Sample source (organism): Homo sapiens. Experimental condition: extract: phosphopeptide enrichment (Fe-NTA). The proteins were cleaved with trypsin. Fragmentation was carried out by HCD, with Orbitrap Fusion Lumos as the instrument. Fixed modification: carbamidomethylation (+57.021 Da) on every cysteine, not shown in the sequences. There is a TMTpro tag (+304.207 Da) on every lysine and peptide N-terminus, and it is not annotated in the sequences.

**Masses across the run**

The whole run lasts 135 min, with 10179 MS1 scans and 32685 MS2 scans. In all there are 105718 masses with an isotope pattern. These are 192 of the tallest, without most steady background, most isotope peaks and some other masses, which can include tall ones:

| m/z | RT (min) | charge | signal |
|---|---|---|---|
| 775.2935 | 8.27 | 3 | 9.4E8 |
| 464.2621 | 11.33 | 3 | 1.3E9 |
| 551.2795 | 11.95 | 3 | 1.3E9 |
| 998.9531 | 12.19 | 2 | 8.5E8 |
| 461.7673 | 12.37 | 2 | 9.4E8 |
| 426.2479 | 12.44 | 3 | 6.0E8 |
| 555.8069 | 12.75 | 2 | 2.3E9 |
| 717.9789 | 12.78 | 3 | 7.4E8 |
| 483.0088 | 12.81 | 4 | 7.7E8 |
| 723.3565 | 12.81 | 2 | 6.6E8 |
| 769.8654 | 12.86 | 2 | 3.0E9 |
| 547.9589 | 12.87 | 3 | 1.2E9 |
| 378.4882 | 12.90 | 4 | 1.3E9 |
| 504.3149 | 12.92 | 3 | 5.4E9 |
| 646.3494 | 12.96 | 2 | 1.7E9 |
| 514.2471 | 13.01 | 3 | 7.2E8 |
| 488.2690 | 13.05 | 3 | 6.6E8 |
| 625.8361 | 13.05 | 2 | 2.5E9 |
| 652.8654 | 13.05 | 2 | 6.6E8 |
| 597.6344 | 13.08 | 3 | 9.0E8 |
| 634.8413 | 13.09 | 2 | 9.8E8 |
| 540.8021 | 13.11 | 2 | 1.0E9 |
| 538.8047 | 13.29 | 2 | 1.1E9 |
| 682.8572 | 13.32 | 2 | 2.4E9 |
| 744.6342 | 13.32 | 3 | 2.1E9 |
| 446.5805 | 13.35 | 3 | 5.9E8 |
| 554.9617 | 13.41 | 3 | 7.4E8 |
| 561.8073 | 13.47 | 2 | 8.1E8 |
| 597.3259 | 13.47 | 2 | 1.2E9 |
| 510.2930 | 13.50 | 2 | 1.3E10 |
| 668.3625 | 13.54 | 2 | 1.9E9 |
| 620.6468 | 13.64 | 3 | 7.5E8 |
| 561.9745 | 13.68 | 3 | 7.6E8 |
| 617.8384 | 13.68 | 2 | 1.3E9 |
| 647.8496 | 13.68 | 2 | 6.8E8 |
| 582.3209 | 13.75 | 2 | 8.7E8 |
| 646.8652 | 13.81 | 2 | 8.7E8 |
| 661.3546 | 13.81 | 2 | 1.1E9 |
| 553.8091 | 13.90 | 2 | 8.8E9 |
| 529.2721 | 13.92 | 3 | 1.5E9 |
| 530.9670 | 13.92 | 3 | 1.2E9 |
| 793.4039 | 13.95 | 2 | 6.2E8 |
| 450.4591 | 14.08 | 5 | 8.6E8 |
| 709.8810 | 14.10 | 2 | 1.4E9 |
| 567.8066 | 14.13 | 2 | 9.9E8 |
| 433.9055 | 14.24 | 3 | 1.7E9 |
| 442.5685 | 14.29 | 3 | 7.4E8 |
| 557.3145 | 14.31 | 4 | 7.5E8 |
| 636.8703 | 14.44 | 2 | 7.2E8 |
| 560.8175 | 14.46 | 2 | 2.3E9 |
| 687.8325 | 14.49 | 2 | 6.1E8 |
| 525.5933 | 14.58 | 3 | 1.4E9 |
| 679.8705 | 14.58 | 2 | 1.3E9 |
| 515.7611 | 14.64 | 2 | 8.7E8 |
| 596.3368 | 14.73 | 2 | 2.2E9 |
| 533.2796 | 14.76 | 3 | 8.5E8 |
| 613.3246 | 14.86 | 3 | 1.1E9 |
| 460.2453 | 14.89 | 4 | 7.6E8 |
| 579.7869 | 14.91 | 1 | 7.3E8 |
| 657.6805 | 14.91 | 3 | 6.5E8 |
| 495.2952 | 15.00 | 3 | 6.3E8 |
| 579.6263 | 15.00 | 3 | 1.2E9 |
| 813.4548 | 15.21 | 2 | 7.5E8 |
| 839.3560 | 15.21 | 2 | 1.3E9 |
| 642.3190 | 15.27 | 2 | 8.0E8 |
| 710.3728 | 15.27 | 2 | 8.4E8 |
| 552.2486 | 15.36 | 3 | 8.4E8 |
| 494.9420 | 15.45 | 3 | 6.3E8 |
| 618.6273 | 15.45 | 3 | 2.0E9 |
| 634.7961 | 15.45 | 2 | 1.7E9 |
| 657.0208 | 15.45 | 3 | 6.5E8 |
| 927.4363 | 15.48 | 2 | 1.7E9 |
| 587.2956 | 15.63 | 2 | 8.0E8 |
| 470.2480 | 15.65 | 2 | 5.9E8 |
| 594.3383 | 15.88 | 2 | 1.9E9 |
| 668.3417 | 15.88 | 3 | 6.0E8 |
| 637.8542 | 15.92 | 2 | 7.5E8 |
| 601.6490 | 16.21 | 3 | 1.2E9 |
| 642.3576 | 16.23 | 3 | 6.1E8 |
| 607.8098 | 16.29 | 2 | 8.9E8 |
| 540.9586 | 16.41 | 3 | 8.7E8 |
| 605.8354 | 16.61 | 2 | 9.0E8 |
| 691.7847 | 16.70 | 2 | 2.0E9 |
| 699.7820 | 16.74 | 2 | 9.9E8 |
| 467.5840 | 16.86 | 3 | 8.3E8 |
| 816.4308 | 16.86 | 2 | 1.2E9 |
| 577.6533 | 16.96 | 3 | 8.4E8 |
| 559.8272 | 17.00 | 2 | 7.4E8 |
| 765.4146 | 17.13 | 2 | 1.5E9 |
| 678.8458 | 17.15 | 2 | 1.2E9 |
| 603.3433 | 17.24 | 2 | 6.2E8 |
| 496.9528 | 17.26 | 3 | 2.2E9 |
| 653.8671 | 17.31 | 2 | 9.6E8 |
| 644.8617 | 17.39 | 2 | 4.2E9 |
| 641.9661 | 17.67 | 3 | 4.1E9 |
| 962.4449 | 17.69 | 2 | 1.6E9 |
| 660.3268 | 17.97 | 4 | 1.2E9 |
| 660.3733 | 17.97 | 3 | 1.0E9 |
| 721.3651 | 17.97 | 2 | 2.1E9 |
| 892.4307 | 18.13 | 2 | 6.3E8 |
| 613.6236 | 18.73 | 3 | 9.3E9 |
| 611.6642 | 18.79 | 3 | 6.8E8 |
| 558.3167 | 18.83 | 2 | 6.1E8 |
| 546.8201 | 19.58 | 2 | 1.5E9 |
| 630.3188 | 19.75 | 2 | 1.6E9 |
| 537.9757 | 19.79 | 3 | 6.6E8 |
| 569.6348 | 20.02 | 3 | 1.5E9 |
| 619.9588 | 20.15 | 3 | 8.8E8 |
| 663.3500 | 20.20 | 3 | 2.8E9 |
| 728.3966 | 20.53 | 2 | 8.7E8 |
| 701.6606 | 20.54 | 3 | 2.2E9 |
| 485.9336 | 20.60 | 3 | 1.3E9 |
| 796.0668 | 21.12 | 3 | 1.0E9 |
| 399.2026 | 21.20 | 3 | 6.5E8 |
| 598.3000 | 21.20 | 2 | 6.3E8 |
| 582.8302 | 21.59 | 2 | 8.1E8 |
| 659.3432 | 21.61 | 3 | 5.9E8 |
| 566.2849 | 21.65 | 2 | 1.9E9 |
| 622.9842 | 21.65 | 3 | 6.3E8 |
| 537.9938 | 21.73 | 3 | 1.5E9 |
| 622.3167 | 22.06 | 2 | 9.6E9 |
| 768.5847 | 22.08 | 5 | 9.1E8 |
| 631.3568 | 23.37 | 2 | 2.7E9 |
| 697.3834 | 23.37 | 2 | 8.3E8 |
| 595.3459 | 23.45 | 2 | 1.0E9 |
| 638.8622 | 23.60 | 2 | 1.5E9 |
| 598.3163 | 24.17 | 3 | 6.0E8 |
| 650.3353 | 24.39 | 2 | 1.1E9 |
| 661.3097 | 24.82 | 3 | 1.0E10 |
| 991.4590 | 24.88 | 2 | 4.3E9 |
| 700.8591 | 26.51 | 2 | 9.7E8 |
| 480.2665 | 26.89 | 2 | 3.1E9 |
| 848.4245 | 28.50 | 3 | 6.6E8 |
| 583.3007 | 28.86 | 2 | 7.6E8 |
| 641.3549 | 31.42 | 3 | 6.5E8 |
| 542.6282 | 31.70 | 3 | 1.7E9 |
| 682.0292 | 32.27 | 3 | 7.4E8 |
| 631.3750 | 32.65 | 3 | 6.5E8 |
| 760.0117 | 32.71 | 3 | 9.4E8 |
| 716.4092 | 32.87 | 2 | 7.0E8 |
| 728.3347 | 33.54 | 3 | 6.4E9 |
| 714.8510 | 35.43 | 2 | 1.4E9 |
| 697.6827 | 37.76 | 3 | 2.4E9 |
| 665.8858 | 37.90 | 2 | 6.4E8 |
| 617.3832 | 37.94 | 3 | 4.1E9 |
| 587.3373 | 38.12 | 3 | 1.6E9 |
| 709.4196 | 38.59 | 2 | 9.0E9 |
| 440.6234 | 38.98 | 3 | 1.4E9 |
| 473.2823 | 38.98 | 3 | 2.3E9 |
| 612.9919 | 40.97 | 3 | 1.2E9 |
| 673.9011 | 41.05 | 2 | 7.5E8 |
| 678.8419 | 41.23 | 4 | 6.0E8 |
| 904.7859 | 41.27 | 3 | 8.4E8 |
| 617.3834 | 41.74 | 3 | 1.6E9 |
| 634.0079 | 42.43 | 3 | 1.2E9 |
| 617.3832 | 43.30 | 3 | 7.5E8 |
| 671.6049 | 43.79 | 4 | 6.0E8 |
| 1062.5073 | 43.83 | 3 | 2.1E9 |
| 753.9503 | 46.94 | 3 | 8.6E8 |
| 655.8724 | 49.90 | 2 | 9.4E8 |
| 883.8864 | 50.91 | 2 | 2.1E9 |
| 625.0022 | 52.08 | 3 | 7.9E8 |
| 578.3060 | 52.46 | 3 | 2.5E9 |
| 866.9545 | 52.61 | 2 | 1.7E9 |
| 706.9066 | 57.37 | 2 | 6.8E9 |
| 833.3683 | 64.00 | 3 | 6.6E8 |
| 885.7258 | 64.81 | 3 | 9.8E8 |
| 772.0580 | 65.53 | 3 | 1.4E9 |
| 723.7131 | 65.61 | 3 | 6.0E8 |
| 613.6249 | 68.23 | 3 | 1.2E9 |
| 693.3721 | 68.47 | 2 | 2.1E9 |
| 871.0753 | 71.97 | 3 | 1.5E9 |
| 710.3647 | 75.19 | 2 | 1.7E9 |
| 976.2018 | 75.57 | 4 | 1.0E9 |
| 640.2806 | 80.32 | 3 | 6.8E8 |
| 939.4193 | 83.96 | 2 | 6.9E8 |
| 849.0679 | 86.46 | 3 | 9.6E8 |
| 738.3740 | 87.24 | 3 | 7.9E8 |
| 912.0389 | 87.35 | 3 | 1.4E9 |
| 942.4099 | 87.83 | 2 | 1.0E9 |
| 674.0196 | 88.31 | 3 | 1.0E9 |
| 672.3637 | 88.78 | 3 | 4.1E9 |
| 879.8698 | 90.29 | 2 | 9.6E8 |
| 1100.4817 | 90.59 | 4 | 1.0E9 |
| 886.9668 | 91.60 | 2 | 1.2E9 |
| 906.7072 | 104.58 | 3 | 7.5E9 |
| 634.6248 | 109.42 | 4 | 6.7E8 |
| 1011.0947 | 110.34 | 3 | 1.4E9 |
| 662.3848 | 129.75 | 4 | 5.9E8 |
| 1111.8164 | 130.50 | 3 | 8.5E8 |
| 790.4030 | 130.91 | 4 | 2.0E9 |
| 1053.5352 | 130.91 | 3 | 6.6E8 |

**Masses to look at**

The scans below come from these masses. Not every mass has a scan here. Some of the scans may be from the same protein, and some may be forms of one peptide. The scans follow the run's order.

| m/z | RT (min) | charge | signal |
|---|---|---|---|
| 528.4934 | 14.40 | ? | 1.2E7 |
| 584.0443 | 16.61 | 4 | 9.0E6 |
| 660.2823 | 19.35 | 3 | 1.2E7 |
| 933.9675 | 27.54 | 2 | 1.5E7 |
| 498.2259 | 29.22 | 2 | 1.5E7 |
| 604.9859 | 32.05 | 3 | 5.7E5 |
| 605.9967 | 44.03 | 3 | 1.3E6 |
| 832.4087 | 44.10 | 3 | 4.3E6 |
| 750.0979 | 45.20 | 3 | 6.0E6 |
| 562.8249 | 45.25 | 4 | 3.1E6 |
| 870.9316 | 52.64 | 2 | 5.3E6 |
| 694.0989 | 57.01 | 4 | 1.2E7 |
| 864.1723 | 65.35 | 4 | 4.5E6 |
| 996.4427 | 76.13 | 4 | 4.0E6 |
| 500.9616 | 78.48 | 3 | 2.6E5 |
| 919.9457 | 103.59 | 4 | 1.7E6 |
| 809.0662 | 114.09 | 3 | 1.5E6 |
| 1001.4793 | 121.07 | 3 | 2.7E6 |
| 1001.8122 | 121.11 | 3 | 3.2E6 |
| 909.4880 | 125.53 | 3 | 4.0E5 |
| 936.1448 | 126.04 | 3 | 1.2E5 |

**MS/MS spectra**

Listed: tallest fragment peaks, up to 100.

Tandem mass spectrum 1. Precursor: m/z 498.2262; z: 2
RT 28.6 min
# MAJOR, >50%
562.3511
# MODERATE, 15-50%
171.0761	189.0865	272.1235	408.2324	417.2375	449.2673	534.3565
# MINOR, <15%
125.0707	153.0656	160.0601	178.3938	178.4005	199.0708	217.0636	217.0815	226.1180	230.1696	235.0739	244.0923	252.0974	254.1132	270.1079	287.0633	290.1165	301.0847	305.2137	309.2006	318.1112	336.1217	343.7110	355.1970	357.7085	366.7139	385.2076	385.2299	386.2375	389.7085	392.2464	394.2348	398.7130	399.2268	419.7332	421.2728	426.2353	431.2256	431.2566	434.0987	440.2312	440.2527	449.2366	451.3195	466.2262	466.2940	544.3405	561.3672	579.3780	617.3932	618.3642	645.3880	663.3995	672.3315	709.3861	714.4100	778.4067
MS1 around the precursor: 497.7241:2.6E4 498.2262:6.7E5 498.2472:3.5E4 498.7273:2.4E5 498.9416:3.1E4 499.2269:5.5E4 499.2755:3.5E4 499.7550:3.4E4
Best hit: unassigned

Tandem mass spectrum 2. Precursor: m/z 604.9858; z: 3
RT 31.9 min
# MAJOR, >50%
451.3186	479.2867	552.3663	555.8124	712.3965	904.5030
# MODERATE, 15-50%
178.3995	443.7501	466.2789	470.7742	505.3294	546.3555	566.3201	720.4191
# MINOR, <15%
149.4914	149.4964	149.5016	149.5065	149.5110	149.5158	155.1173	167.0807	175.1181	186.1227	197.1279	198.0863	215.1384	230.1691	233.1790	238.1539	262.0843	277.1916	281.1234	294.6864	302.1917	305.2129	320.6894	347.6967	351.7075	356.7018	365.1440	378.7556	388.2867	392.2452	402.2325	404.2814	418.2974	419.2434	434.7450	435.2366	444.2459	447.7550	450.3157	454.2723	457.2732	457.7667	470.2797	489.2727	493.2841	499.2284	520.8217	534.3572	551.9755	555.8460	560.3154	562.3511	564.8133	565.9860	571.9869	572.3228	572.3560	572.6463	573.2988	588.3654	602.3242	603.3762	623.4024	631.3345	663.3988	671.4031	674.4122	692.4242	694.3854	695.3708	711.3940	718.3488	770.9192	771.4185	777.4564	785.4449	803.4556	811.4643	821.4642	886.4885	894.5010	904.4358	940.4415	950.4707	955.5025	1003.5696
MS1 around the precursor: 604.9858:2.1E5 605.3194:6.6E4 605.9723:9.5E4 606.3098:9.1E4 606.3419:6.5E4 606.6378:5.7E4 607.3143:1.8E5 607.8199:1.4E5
Best hit: SITNTT[+79.9663]VCTK, 80%; or SITNT[+79.9663]TVCTK, 10%; or SIT[+79.9663]NTTVCTK, 10%
The site of the modification is ambiguous.
Marked peaks for the leading candidate: whole tag at 305.2129 | y3-H2O^2+ at 347.6967 | y3^2+ at 356.7018 | b1 at 392.2452 | y5-H3PO4^2+ at 447.7550 | y1 at 451.3186 | b2 at 505.3294 | y2-H2O at 534.3572 | y2 at 552.3663 | p-H3PO4^3+ at 572.3228 | b3-H2O at 588.3654 | a4 at 692.4242 | y3-H2O at 694.3854 | y3-NH3 at 695.3708 | y3 at 712.3965 | b4 at 720.4191 | b5-H2O at 803.4556 | y4 at 811.4643 | b5 at 821.4642 | y5-H3PO4 at 894.5010 | b6-H3PO4 at 904.5030 | b7-H3PO4 at 1003.5696

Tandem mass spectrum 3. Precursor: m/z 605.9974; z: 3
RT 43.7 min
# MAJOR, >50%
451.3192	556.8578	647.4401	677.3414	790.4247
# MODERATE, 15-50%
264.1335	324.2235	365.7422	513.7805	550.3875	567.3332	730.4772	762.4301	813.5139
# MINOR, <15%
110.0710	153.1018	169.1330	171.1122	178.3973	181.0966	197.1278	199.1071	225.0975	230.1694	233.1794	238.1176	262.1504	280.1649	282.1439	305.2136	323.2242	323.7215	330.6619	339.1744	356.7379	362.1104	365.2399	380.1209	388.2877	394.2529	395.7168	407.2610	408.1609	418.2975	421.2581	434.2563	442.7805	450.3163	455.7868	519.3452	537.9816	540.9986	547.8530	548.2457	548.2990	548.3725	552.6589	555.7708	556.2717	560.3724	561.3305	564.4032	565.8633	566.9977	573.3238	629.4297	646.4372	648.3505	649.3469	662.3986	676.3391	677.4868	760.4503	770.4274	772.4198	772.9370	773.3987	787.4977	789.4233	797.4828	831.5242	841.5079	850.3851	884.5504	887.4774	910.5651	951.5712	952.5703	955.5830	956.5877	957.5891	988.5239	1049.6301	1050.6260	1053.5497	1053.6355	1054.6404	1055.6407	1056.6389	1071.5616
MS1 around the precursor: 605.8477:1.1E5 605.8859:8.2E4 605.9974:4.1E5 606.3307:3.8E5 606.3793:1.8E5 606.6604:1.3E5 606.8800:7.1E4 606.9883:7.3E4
Best hit: ENELPTT[+79.9663]PVK, 99%
Marked peaks: int PV-CO at 169.1330 | int PT-CO at 171.1122 | int PT-H2O at 181.0966 | int PV at 197.1278 | int PT at 199.1071 | whole tag at 305.2136 | y3^2+ at 324.2235 | int PTT[+79.9663]-H2O at 362.1104 | y4-H3PO4^2+ at 365.7422 | int PTT[+79.9663] at 380.1209 | b1 at 434.2563 | y1 at 451.3192 | y6^2+ at 513.7805 | b2 at 548.2990 | y2 at 550.3875 | y3-H2O at 629.4297 | y3 at 647.4401 | a3 at 649.3469 | b3 at 677.3414 | y4-H3PO4 at 730.4772 | a4 at 762.4301 | b4-H2O at 772.4198 | b4-NH3 at 773.3987 | b4 at 790.4247 | y5-H3PO4 at 831.5242 | b5 at 887.4774 | b6 at 988.5239 | b7-H3PO4 at 1071.5616

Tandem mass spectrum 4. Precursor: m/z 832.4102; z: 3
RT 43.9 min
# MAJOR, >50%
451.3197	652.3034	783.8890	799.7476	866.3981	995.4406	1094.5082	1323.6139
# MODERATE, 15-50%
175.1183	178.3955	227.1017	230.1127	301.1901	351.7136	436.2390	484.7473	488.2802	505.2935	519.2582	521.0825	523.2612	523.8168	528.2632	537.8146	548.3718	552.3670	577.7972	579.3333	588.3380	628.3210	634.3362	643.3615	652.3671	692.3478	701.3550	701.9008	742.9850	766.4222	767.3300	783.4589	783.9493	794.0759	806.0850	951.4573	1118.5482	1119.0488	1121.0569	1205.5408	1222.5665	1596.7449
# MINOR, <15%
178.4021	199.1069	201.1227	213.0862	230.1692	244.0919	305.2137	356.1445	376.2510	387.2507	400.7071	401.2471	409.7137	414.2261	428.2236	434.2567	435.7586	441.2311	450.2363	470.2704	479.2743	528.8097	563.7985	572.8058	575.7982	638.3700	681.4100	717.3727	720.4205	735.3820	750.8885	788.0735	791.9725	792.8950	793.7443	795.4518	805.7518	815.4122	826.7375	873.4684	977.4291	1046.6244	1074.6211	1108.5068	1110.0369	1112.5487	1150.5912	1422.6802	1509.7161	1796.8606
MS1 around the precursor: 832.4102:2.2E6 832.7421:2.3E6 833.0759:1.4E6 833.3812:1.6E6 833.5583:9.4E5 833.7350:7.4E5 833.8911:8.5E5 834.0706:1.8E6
Best hit: RAS[+79.9663]TVSSVTQVEVDENAYR, 95%
Marked peaks: y1 at 175.1183 | int TV at 201.1227 | int TQ at 230.1127 | int EN at 244.0919 | b3-H3PO4^2+ at 301.1901 | whole tag at 305.2137 | b4-H3PO4^2+ at 351.7136 | b5-H3PO4^2+ at 401.2471 | b5-H2O^2+ at 441.2311 | b5^2+ at 450.2363 | b6-H2O^2+ at 484.7473 | b7-H3PO4^2+ at 488.2802 | y4 at 523.2612 | b7-H2O^2+ at 528.2632 | b8-H3PO4^2+ at 537.8146 | b8-H2O^2+ at 577.7972 | b9-H3PO4^2+ at 588.3380 | b9-H2O^2+ at 628.3210 | y5 at 652.3034 | b10-H3PO4^2+ at 652.3671 | b10-H2O^2+ at 692.3478 | b10^2+ at 701.3550 | b11-H3PO4^2+ at 701.9008 | b11^2+ at 750.8885 | b12-H3PO4^2+ at 766.4222 | y6 at 767.3300 | p-H3PO4^3+ at 799.7476 | b12^2+ at 815.4122 | p-NH3^3+ at 826.7375 | y7 at 866.3981 | b14-H3PO4^2+ at 873.4684 | y8-H2O at 977.4291 | y8 at 995.4406 | b8-H3PO4 at 1074.6211 | y9 at 1094.5082 | y10-NH3 at 1205.5408 | y10 at 1222.5665 | y11 at 1323.6139 | y12 at 1422.6802 | y13 at 1509.7161 | y14 at 1596.7449 | y16 at 1796.8606

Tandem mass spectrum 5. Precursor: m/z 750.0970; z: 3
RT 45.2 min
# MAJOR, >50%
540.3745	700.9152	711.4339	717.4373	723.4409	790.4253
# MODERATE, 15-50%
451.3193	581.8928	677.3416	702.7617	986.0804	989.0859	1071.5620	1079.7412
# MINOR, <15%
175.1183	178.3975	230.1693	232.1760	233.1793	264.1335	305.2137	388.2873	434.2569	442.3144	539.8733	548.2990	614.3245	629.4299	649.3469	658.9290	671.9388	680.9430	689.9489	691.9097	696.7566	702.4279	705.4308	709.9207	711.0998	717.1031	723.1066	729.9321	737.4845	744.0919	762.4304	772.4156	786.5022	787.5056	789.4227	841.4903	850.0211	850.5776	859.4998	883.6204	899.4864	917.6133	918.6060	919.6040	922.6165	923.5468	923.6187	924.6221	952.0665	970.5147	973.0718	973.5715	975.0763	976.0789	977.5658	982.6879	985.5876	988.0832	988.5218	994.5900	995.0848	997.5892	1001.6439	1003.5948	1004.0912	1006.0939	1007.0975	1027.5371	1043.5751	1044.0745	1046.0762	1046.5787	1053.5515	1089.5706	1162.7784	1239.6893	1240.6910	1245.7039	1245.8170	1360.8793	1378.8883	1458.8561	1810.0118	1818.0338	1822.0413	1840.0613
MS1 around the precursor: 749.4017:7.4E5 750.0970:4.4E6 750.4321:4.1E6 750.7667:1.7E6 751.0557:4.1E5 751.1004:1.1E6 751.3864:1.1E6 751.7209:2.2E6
Against scan 3, the neutral mass is about 432.30 Da heavier. Shared peaks include that scan's b1, b2, b3, b4, b6 and y1. Moved by the same mass, divided by the ion's charge: that scan's y2 to 982.6879 (y3 here), y3 to 1079.7412 (y4 here), y3^2+ to 540.3745 (y4^2+ here), y6^2+ to 729.9321 (y7^2+ here).
Best hit: ENELPTT[+79.9663]PVKK, 99%
Marked peaks: whole tag at 305.2137 | b1 at 434.2569 | y2^2+ at 442.3144 | y1 at 451.3193 | y4^2+ at 540.3745 | b2 at 548.2990 | y5-H3PO4^2+ at 581.8928 | int PVK at 629.4299 | a3 at 649.3469 | b3 at 677.3416 | y7-H3PO4^2+ at 680.9430 | p-H3PO4^3+ at 717.4373 | y7^2+ at 729.9321 | y8-H3PO4^2+ at 737.4845 | p-H2O^3+ at 744.0919 | a4 at 762.4304 | b4-H2O at 772.4156 | b4 at 790.4253 | y2 at 883.6204 | b10^2+ at 899.4864 | b6-H2O at 970.5147 | y3 at 982.6879 | b6 at 988.5218 | b7-H3PO4 at 1071.5620 | y4 at 1079.7412 | y5-H3PO4 at 1162.7784 | y7-H3PO4 at 1360.8793 | y7 at 1458.8561

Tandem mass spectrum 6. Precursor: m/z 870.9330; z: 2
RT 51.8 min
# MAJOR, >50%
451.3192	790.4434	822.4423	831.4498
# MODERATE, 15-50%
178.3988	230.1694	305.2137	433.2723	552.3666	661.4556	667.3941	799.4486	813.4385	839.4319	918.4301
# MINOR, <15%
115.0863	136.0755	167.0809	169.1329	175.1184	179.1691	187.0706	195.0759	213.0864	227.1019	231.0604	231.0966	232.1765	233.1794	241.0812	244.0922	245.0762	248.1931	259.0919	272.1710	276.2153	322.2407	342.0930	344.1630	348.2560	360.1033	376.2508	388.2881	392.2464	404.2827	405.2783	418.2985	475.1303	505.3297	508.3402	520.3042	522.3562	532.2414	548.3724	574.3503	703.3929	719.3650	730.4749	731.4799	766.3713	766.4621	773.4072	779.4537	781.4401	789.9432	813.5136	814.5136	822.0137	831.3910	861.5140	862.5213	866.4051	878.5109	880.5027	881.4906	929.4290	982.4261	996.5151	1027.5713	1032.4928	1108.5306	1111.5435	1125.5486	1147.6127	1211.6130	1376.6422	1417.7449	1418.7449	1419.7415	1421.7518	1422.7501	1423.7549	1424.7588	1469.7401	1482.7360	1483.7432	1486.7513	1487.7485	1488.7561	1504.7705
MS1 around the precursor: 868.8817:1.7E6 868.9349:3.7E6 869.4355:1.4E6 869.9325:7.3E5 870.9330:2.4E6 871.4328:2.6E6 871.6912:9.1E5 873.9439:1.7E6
Best hit: QSMDM[+15.9949]S[+79.9663]PIK, 60%; or QSM[+15.9949]DMS[+79.9663]PIK, 35%
The site of the modification is ambiguous.
Marked peaks for the leading candidate: whole tag at 305.2137 | a1 at 405.2783 | b1 at 433.2723 | y1 at 451.3192 | b2 at 520.3042 | y3 at 661.4556 | y4-H3PO4 at 730.4749 | b4 at 766.3713 | b6-H3PO4 at 982.4261

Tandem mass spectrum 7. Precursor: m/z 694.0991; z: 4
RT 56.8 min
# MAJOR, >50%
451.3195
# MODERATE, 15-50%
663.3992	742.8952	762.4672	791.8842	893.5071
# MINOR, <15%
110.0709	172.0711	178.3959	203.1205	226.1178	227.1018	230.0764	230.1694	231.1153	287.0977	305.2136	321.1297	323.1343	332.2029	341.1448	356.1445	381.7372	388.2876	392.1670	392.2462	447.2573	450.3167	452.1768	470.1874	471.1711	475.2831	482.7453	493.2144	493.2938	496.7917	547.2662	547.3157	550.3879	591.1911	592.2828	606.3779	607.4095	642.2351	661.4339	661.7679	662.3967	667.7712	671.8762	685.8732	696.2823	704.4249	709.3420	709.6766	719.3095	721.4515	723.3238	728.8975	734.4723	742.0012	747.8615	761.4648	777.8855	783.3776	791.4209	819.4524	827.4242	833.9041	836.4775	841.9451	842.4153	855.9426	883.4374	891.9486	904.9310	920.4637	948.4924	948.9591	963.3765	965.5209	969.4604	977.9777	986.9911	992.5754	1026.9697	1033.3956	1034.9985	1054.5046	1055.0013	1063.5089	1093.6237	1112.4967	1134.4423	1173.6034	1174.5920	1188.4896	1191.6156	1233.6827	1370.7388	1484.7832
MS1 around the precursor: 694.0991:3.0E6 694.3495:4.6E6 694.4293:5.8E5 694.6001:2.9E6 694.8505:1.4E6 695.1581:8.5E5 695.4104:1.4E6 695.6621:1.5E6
Best hit: STIGVMVTAS[+79.9663]HNPEEDNGVK, 99%
Marked peaks: imm H at 110.0709 | int NG at 172.0711 | int VM-CO at 203.1205 | int PE at 227.1018 | int DN at 230.0764 | int VM at 231.1153 | int DNG at 287.0977 | whole tag at 305.2136 | int NPE-H2O at 323.1343 | int NPE at 341.1448 | int PEE at 356.1445 | b1 at 392.2462 | y1 at 451.3195 | int NPEE at 470.1874 | int PEED at 471.1711 | b2-H2O at 475.2831 | b2 at 493.2938 | y2 at 550.3879 | b3 at 606.3779 | y3 at 607.4095 | int PEEDNG at 642.2351 | b4 at 663.3992 | b11-H3PO4^2+ at 685.8732 | y4-NH3 at 704.4249 | y4 at 721.4515 | a5 at 734.4723 | b12-H3PO4^2+ at 742.8952 | b5 at 762.4672 | b12-NH3^2+ at 783.3776 | b13-H3PO4^2+ at 791.4209 | b12^2+ at 791.8842 | y5-NH3 at 819.4524 | y5 at 836.4775 | y13-H3PO4^2+ at 842.4153 | b14-H3PO4^2+ at 855.9426 | y14-H3PO4^2+ at 891.9486 | b6 at 893.5071 | b14^2+ at 904.9310 | b15-H3PO4^2+ at 920.4637 | y6-NH3 at 948.4924 | y6 at 965.5209 | b15^2+ at 969.4604 | b16-H3PO4^2+ at 977.9777 | b7 at 992.5754 | b16^2+ at 1026.9697 | b17-H3PO4^2+ at 1034.9985 | b18-H3PO4^2+ at 1063.5089 | b8 at 1093.6237 | b18^2+ at 1112.4967 | y8-H2O at 1173.6034 | y8-NH3 at 1174.5920 | y8 at 1191.6156 | b10-H3PO4 at 1233.6827 | b11-H3PO4 at 1370.7388 | b12-H3PO4 at 1484.7832

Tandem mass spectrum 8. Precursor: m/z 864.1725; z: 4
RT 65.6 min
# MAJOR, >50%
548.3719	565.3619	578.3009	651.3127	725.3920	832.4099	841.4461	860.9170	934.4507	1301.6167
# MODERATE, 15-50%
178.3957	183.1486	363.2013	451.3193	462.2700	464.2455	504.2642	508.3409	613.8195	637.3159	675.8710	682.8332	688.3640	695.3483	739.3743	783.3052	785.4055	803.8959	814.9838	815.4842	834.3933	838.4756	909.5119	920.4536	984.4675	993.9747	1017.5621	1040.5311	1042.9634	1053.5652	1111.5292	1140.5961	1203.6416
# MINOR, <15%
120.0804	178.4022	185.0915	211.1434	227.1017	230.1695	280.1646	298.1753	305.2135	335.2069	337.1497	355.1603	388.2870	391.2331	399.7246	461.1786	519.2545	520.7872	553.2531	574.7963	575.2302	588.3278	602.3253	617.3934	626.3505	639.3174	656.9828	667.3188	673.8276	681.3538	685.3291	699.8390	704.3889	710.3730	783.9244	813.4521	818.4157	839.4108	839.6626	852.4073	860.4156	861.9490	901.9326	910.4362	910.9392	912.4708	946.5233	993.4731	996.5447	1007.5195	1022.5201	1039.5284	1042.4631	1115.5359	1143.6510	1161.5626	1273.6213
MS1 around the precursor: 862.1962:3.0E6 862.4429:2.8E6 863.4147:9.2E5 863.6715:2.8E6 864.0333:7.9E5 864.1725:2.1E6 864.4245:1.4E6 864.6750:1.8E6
Best hit: RNDEITDESLENFPSSTVAGGSQS[+79.9663]PK, 85%
Marked peaks: imm F at 120.0804 | whole tag at 305.2135 | y1 at 451.3193 | y2 at 548.3719 | b7^2+ at 574.7963 | y3-H3PO4 at 617.3934 | b8^2+ at 639.3174 | b9-H2O^2+ at 673.8276 | b9^2+ at 682.8332 | b10^2+ at 739.3743 | b11^2+ at 803.8959 | b12-NH3^2+ at 852.4073 | b12^2+ at 860.9170 | b13^2+ at 934.4507 | y7-H3PO4 at 946.5233 | y8-H3PO4 at 1017.5621 | b17-H2O^2+ at 1111.5292 | y8 at 1115.5359 | b18-NH3^2+ at 1161.5626

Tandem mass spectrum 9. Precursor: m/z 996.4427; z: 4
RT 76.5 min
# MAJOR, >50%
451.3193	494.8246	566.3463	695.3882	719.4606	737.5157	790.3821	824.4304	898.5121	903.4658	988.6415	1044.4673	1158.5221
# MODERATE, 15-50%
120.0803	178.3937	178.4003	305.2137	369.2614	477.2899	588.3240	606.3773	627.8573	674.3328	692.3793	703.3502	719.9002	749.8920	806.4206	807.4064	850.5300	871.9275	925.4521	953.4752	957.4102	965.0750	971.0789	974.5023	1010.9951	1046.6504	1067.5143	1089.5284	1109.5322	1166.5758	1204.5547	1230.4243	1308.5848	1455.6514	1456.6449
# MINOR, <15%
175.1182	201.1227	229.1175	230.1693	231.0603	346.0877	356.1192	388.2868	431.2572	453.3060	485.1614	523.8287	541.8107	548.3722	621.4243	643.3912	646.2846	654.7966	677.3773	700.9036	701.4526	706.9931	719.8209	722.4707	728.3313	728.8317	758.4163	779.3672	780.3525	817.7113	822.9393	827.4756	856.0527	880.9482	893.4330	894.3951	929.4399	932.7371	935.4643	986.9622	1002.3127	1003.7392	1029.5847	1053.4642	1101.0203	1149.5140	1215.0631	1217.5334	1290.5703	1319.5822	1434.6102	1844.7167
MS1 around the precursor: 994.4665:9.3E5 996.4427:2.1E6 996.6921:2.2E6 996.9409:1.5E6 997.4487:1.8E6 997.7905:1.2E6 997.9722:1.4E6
Best hit: no reliable match

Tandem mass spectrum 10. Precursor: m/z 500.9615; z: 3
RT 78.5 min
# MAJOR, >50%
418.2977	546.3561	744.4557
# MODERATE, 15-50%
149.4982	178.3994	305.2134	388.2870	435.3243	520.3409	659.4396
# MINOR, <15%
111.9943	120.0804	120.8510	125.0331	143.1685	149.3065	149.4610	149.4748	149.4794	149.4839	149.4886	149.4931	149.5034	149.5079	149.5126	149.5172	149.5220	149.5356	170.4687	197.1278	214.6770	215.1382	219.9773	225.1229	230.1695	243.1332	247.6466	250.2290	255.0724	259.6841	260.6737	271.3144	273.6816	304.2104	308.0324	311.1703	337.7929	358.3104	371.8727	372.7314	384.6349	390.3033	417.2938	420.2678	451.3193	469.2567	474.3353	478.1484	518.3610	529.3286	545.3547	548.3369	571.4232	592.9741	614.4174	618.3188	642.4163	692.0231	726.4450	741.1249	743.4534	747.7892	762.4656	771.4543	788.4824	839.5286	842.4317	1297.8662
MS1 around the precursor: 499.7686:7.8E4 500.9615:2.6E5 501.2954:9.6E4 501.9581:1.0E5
Best hit: unidentified

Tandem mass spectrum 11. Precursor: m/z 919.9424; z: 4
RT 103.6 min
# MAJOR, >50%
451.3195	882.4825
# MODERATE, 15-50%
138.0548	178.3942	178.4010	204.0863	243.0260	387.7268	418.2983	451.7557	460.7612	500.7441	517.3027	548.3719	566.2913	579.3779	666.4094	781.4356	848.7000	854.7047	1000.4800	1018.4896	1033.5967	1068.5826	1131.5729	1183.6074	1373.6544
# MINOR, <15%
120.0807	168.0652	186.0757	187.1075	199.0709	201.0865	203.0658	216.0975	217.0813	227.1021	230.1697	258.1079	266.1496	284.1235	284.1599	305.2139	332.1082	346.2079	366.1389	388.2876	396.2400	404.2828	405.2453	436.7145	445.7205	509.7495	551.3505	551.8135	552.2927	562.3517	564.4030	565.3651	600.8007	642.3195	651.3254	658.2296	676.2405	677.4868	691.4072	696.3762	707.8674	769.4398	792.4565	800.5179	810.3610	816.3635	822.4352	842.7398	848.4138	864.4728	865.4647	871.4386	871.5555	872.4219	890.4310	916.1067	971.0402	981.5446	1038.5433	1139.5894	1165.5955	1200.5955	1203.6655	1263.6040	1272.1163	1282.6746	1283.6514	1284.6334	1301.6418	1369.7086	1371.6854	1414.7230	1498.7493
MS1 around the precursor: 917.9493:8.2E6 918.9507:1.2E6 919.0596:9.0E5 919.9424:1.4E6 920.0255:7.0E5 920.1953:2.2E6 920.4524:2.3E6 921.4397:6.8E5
Best hit: LFS[+79.9663]GTQISTIAESEDSQESVDSVTDSQK, 99%
Marked peaks: imm F at 120.0807 | int SV at 187.1075 | int ES-H2O at 199.0709 | int AE at 201.0865 | int DS at 203.0658 | int SQ at 216.0975 | int ES at 217.0813 | int QE at 258.1079 | whole tag at 305.2139 | int SED at 332.1082 | b1 at 418.2983 | y1 at 451.3195 | y2-NH3 at 562.3517 | b2 at 565.3651 | y2 at 579.3779 | y3 at 666.4094 | b4-H3PO4 at 691.4072 | y4 at 781.4356 | b5-H3PO4 at 792.4565 | y13-H2O^2+ at 848.4138 | y5-H2O at 864.4728 | b5-H2O at 872.4219 | y5 at 882.4825 | b5 at 890.4310 | y6 at 981.5446 | b6-H2O at 1000.4800 | b6 at 1018.4896 | b7-H3PO4 at 1033.5967 | y7 at 1068.5826 | b7 at 1131.5729 | y8-H2O at 1165.5955 | y8 at 1183.6074 | b8-H2O at 1200.5955 | y9 at 1282.6746 | b9-H2O at 1301.6418 | y10 at 1369.7086 | b10-H2O at 1414.7230 | y11 at 1498.7493

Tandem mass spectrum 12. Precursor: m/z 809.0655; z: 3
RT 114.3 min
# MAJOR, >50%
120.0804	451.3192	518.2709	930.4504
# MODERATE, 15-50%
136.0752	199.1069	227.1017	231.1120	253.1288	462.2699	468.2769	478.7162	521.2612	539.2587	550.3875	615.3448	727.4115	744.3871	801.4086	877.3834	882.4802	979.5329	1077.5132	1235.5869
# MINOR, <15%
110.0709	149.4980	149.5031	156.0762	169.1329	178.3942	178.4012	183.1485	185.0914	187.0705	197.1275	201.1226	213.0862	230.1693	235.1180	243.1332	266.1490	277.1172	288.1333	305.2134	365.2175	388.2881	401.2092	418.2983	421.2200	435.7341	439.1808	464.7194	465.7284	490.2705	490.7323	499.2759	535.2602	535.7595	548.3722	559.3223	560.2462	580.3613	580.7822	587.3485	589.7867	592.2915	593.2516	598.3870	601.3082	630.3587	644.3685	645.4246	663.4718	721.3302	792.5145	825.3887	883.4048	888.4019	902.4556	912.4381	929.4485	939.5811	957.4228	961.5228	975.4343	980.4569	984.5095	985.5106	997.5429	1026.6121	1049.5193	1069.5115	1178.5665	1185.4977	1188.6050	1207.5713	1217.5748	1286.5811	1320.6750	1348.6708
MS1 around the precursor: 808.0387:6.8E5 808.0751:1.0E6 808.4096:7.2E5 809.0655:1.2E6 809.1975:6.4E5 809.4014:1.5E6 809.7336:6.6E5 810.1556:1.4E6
Best hit: YFEGEFTGLPPALT[+79.9663]PPAPH, 99%
Marked peaks: imm H at 110.0709 | imm F at 120.0804 | imm Y at 136.0752 | y1 at 156.0762 | int EG at 187.0705 | y2-H2O at 235.1180 | y2 at 253.1288 | int PPA at 266.1490 | int FE at 277.1172 | whole tag at 305.2134 | int GLPP at 365.2175 | y4 at 421.2200 | b1 at 468.2769 | y10-H3PO4^2+ at 490.2705 | y9^2+ at 490.7323 | y5 at 518.2709 | y10^2+ at 539.2587 | int PPALT[+79.9663] at 560.2462 | a2 at 587.3485 | y6-H3PO4 at 601.3082 | b2 at 615.3448 | b3 at 744.3871 | b4 at 801.4086 | y9-H3PO4 at 882.4802 | y8 at 883.4048 | a5 at 902.4556 | b5-H2O at 912.4381 | b5 at 930.4504 | y10-H3PO4 at 979.5329 | y9 at 980.4569 | a6 at 1049.5193 | b6 at 1077.5132 | b7 at 1178.5665 | b8-H2O at 1217.5748 | b8 at 1235.5869 | a9 at 1320.6750 | b9 at 1348.6708

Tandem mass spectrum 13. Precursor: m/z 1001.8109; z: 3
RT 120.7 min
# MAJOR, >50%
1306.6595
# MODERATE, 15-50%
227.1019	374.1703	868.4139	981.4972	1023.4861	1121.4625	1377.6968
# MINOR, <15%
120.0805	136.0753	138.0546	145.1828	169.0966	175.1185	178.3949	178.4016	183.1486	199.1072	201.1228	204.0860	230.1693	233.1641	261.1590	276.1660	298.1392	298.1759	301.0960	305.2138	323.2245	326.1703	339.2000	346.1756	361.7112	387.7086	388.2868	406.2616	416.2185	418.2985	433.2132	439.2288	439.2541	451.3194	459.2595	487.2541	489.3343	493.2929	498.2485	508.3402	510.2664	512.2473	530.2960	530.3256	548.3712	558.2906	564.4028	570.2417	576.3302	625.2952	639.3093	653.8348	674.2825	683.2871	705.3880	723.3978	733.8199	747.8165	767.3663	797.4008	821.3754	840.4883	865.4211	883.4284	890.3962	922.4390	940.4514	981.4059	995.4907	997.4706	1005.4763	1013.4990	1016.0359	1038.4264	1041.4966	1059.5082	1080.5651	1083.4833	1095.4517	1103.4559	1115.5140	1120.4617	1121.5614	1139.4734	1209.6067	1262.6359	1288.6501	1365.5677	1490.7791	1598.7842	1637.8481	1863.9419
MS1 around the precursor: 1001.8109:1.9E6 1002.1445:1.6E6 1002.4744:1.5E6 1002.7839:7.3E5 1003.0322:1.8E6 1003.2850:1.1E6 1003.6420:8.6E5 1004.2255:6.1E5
Best hit: TST[+79.9663]FCGTPEFLAPEVLTQEAYTR at M+1, 90%; or TS[+79.9663]TFCGTPEFLAPEVLTQEAYTR at M+1, 10%
The site of the modification is ambiguous.
Marked peaks for the leading candidate: imm F at 120.0805 | imm Y at 136.0753 | int AP at 169.0966 | y1 at 175.1185 | int TP at 199.1072 | int PE at 227.1019 | int FL-CO at 233.1641 | int FL at 261.1590 | y2 at 276.1660 | int APE at 298.1392 | whole tag at 305.2138 | int PEV at 326.1703 | int PEF at 374.1703 | b1 at 406.2616 | y3 at 439.2288 | int PEVL at 439.2541 | int PEFL at 487.2541 | b2 at 493.2929 | y4 at 510.2664 | int PEFLA at 558.2906 | b3-H3PO4 at 576.3302 | y5 at 639.3093 | y11^2+ at 653.8348 | b4-H3PO4 at 723.3978 | y6 at 767.3663 | b4 at 821.3754 | y7 at 868.4139 | b5-H3PO4 at 883.4284 | b6-H3PO4 at 940.4514 | b5 at 981.4059 | y8 at 981.4972 | b6 at 1038.4264 | b7-H3PO4 at 1041.4966 | y9 at 1080.5651 | b7-H2O at 1121.4625 | b7 at 1139.4734 | y10 at 1209.6067 | y11-H2O at 1288.6501 | y11 at 1306.6595 | b9 at 1365.5677 | y12 at 1377.6968 | y13 at 1490.7791 | b12-H3PO4 at 1598.7842 | y14 at 1637.8481 | y16 at 1863.9419

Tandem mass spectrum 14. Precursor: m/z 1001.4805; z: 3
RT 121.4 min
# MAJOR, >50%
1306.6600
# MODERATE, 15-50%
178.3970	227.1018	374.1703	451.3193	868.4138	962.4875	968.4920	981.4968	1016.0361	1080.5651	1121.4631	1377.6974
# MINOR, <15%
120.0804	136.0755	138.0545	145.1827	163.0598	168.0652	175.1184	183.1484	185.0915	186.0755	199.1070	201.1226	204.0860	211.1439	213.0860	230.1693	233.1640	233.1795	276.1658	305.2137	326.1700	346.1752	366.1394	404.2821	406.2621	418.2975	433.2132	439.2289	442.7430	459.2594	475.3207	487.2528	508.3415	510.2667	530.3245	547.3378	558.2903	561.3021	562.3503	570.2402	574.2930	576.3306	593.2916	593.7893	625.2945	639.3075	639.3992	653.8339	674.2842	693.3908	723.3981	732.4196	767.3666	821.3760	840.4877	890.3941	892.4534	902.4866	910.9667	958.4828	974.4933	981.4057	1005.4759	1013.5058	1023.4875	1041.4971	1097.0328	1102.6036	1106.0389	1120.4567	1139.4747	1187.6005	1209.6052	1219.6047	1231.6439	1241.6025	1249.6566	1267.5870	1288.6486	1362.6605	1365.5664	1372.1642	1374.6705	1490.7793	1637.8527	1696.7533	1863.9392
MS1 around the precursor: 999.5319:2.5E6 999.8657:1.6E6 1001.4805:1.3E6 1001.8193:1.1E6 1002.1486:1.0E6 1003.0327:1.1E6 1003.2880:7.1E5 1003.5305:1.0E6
Best hit: TS[+79.9663]TFCGTPEFLAPEVLTQEAYTR, 65%; or TST[+79.9663]FCGTPEFLAPEVLTQEAYTR, 35%
The site of the modification is ambiguous.
Marked peaks for the leading candidate: imm F at 120.0804 | imm Y at 136.0755 | y1 at 175.1184 | int TP at 199.1070 | int PE at 227.1018 | y2 at 276.1658 | whole tag at 305.2137 | int PEV at 326.1700 | int PEF at 374.1703 | b1 at 406.2621 | y3 at 439.2289 | int PEFL at 487.2528 | y4 at 510.2667 | int PEFLA at 558.2903 | b3-H3PO4 at 576.3306 | y5 at 639.3075 | y11^2+ at 653.8339 | b4-H3PO4 at 723.3981 | y6 at 767.3666 | b4 at 821.3760 | y7 at 868.4138 | y17-NH3^2+ at 974.4933 | b5 at 981.4057 | y8 at 981.4968 | b7-H3PO4 at 1041.4971 | y9 at 1080.5651 | b7-H2O at 1121.4631 | b7 at 1139.4747 | y10 at 1209.6052 | b9-H3PO4 at 1267.5870 | y11-H2O at 1288.6486 | y11 at 1306.6600 | b9 at 1365.5664 | y12 at 1377.6974 | y13 at 1490.7793 | y14 at 1637.8527 | b12 at 1696.7533 | y16 at 1863.9392

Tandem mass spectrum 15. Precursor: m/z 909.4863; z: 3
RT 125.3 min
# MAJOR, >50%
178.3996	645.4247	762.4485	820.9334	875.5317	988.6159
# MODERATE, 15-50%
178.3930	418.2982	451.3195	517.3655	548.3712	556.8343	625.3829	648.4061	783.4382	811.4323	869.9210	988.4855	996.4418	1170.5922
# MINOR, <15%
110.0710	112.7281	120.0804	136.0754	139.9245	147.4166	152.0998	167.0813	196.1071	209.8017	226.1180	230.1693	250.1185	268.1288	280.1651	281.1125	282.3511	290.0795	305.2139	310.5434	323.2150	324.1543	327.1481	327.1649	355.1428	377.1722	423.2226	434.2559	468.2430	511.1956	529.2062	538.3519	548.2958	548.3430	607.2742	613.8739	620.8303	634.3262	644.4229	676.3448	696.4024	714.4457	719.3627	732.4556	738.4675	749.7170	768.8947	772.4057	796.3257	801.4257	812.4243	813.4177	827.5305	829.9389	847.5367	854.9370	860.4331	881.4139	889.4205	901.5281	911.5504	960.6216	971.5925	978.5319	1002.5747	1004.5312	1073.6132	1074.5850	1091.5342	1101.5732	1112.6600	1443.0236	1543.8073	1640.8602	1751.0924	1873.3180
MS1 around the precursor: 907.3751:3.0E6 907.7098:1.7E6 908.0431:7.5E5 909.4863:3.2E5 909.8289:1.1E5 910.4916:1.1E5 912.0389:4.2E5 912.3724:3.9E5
Best hit: LVMNLLPPCSSPSTIS[+79.9663]PPK, 90%; or LVMNLLPPCSSPS[+79.9663]TISPPK, 5%
The site of the modification is ambiguous.
Marked peaks for the leading candidate: whole tag at 305.2139 | y3^2+ at 323.2150 | int PPC at 355.1428 | b1 at 418.2982 | y1 at 451.3195 | b2 at 517.3655 | int PPCSS at 529.2062 | y7-H2O^2+ at 548.2958 | y2 at 548.3712 | y8-H3PO4^2+ at 556.8343 | y3 at 645.4247 | b3 at 648.4061 | y4-H3PO4 at 714.4457 | b4 at 762.4485 | y12-H3PO4^2+ at 772.4057 | y4 at 812.4243 | y13-H3PO4^2+ at 820.9334 | y5-H3PO4 at 827.5305 | a5 at 847.5367 | y13^2+ at 869.9210 | b5 at 875.5317 | a6 at 960.6216 | b6-NH3 at 971.5925 | b6 at 988.6159 | y8-H3PO4 at 1112.6600 | y12-H3PO4 at 1543.8073 | y13-H3PO4 at 1640.8602

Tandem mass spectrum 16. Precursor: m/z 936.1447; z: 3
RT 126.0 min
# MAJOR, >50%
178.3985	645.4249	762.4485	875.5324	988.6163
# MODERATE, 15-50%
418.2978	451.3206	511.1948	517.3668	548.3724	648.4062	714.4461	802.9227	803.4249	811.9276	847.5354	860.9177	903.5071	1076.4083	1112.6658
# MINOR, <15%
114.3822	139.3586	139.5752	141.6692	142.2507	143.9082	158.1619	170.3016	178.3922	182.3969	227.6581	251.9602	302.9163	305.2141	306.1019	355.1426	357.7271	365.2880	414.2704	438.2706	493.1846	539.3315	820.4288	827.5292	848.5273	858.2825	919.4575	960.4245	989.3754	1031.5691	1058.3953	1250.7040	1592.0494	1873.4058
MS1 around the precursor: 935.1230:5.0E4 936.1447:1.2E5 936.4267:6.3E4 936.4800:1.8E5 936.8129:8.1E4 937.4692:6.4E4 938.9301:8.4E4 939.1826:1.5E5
Relative to scan 15, this peptide measures about 79.98 Da heavier. Shared peaks include that scan's b2, b3, b4, b5, b6, y1, y2 and y3.
Best hit: LVMNLLPPCSS[+79.9663]PSTIS[+79.9663]PPK, 80%; or LVMNLLPPCS[+79.9663]SPSTIS[+79.9663]PPK, 15%
The site of the modification is ambiguous.
Marked peaks for the leading candidate: whole tag at 305.2141 | int PPC at 355.1426 | y4-H3PO4^2+ at 357.7271 | y5-H3PO4^2+ at 414.2704 | b1 at 418.2978 | int NLLP at 438.2706 | y1 at 451.3206 | b2 at 517.3668 | y2 at 548.3724 | y3 at 645.4249 | b3 at 648.4062 | y4-H3PO4 at 714.4461 | b4 at 762.4485 | y5-H3PO4 at 827.5292 | a5 at 847.5354 | y13-H3PO4^2+ at 860.9177 | b5 at 875.5324 | b6 at 988.6163 | y8-H3PO4 at 1112.6658

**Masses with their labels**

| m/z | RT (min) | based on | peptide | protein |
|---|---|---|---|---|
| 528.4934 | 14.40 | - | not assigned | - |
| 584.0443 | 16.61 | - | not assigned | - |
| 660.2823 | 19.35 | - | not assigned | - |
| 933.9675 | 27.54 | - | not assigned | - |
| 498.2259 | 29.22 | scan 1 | not assigned | - |
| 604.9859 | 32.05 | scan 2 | SITNTT[+79.9663]VCTK (site uncertain) | SF1 |
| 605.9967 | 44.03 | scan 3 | ENELPTT[+79.9663]PVK | DEAF1 |
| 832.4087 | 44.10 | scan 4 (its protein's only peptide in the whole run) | RAS[+79.9663]TVSSVTQVEVDENAYR | NET1 (rests on one peptide) |
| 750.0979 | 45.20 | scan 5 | ENELPTT[+79.9663]PVKK | DEAF1 |
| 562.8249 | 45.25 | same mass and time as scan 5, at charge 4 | ENELPTT[+79.9663]PVKK | DEAF1 |
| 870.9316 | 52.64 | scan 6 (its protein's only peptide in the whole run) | QSMDM[+15.9949]S[+79.9663]PIK (site uncertain) | DHX8 (rests on one peptide) |
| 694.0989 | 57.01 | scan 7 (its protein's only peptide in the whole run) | STIGVMVTAS[+79.9663]HNPEEDNGVK | PGM3 (rests on one peptide) |
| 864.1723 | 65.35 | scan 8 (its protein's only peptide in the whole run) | RNDEITDESLENFPSSTVAGGSQS[+79.9663]PK | DCLRE1C (rests on one peptide) |
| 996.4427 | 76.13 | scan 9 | not assigned | - |
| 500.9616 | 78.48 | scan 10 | not assigned | - |
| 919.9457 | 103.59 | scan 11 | LFS[+79.9663]GTQISTIAESEDSQESVDSVTDSQK | CREB1 (or a close relative) |
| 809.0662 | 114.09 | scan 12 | YFEGEFTGLPPALT[+79.9663]PPAPH | PKN3 |
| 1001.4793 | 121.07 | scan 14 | TS[+79.9663]TFCGTPEFLAPEVLTQEAYTR (site uncertain) | PKN3 |
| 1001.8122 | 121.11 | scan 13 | TST[+79.9663]FCGTPEFLAPEVLTQEAYTR at M+1 (site uncertain) | PKN3 |
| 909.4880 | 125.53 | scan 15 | LVMNLLPPCSSPSTIS[+79.9663]PPK (site uncertain) | PKN3 |
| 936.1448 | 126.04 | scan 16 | LVMNLLPPCSS[+79.9663]PSTIS[+79.9663]PPK (site uncertain) | PKN3 |

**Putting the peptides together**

- Scans 3 and 5: 2 peptides of Deformed epidermal autoregulatory factor 1 homolog (DEAF1, O75398). These scans cover residues 306-316 of its 565 residues.
- Scans 12, 13, 14, 15 and 16: 3 peptides of Serine/threonine-protein kinase N3 (PKN3, Q6P5Z2). These scans cover residues 457-475, 716-738 and 847-865 of its 889 residues.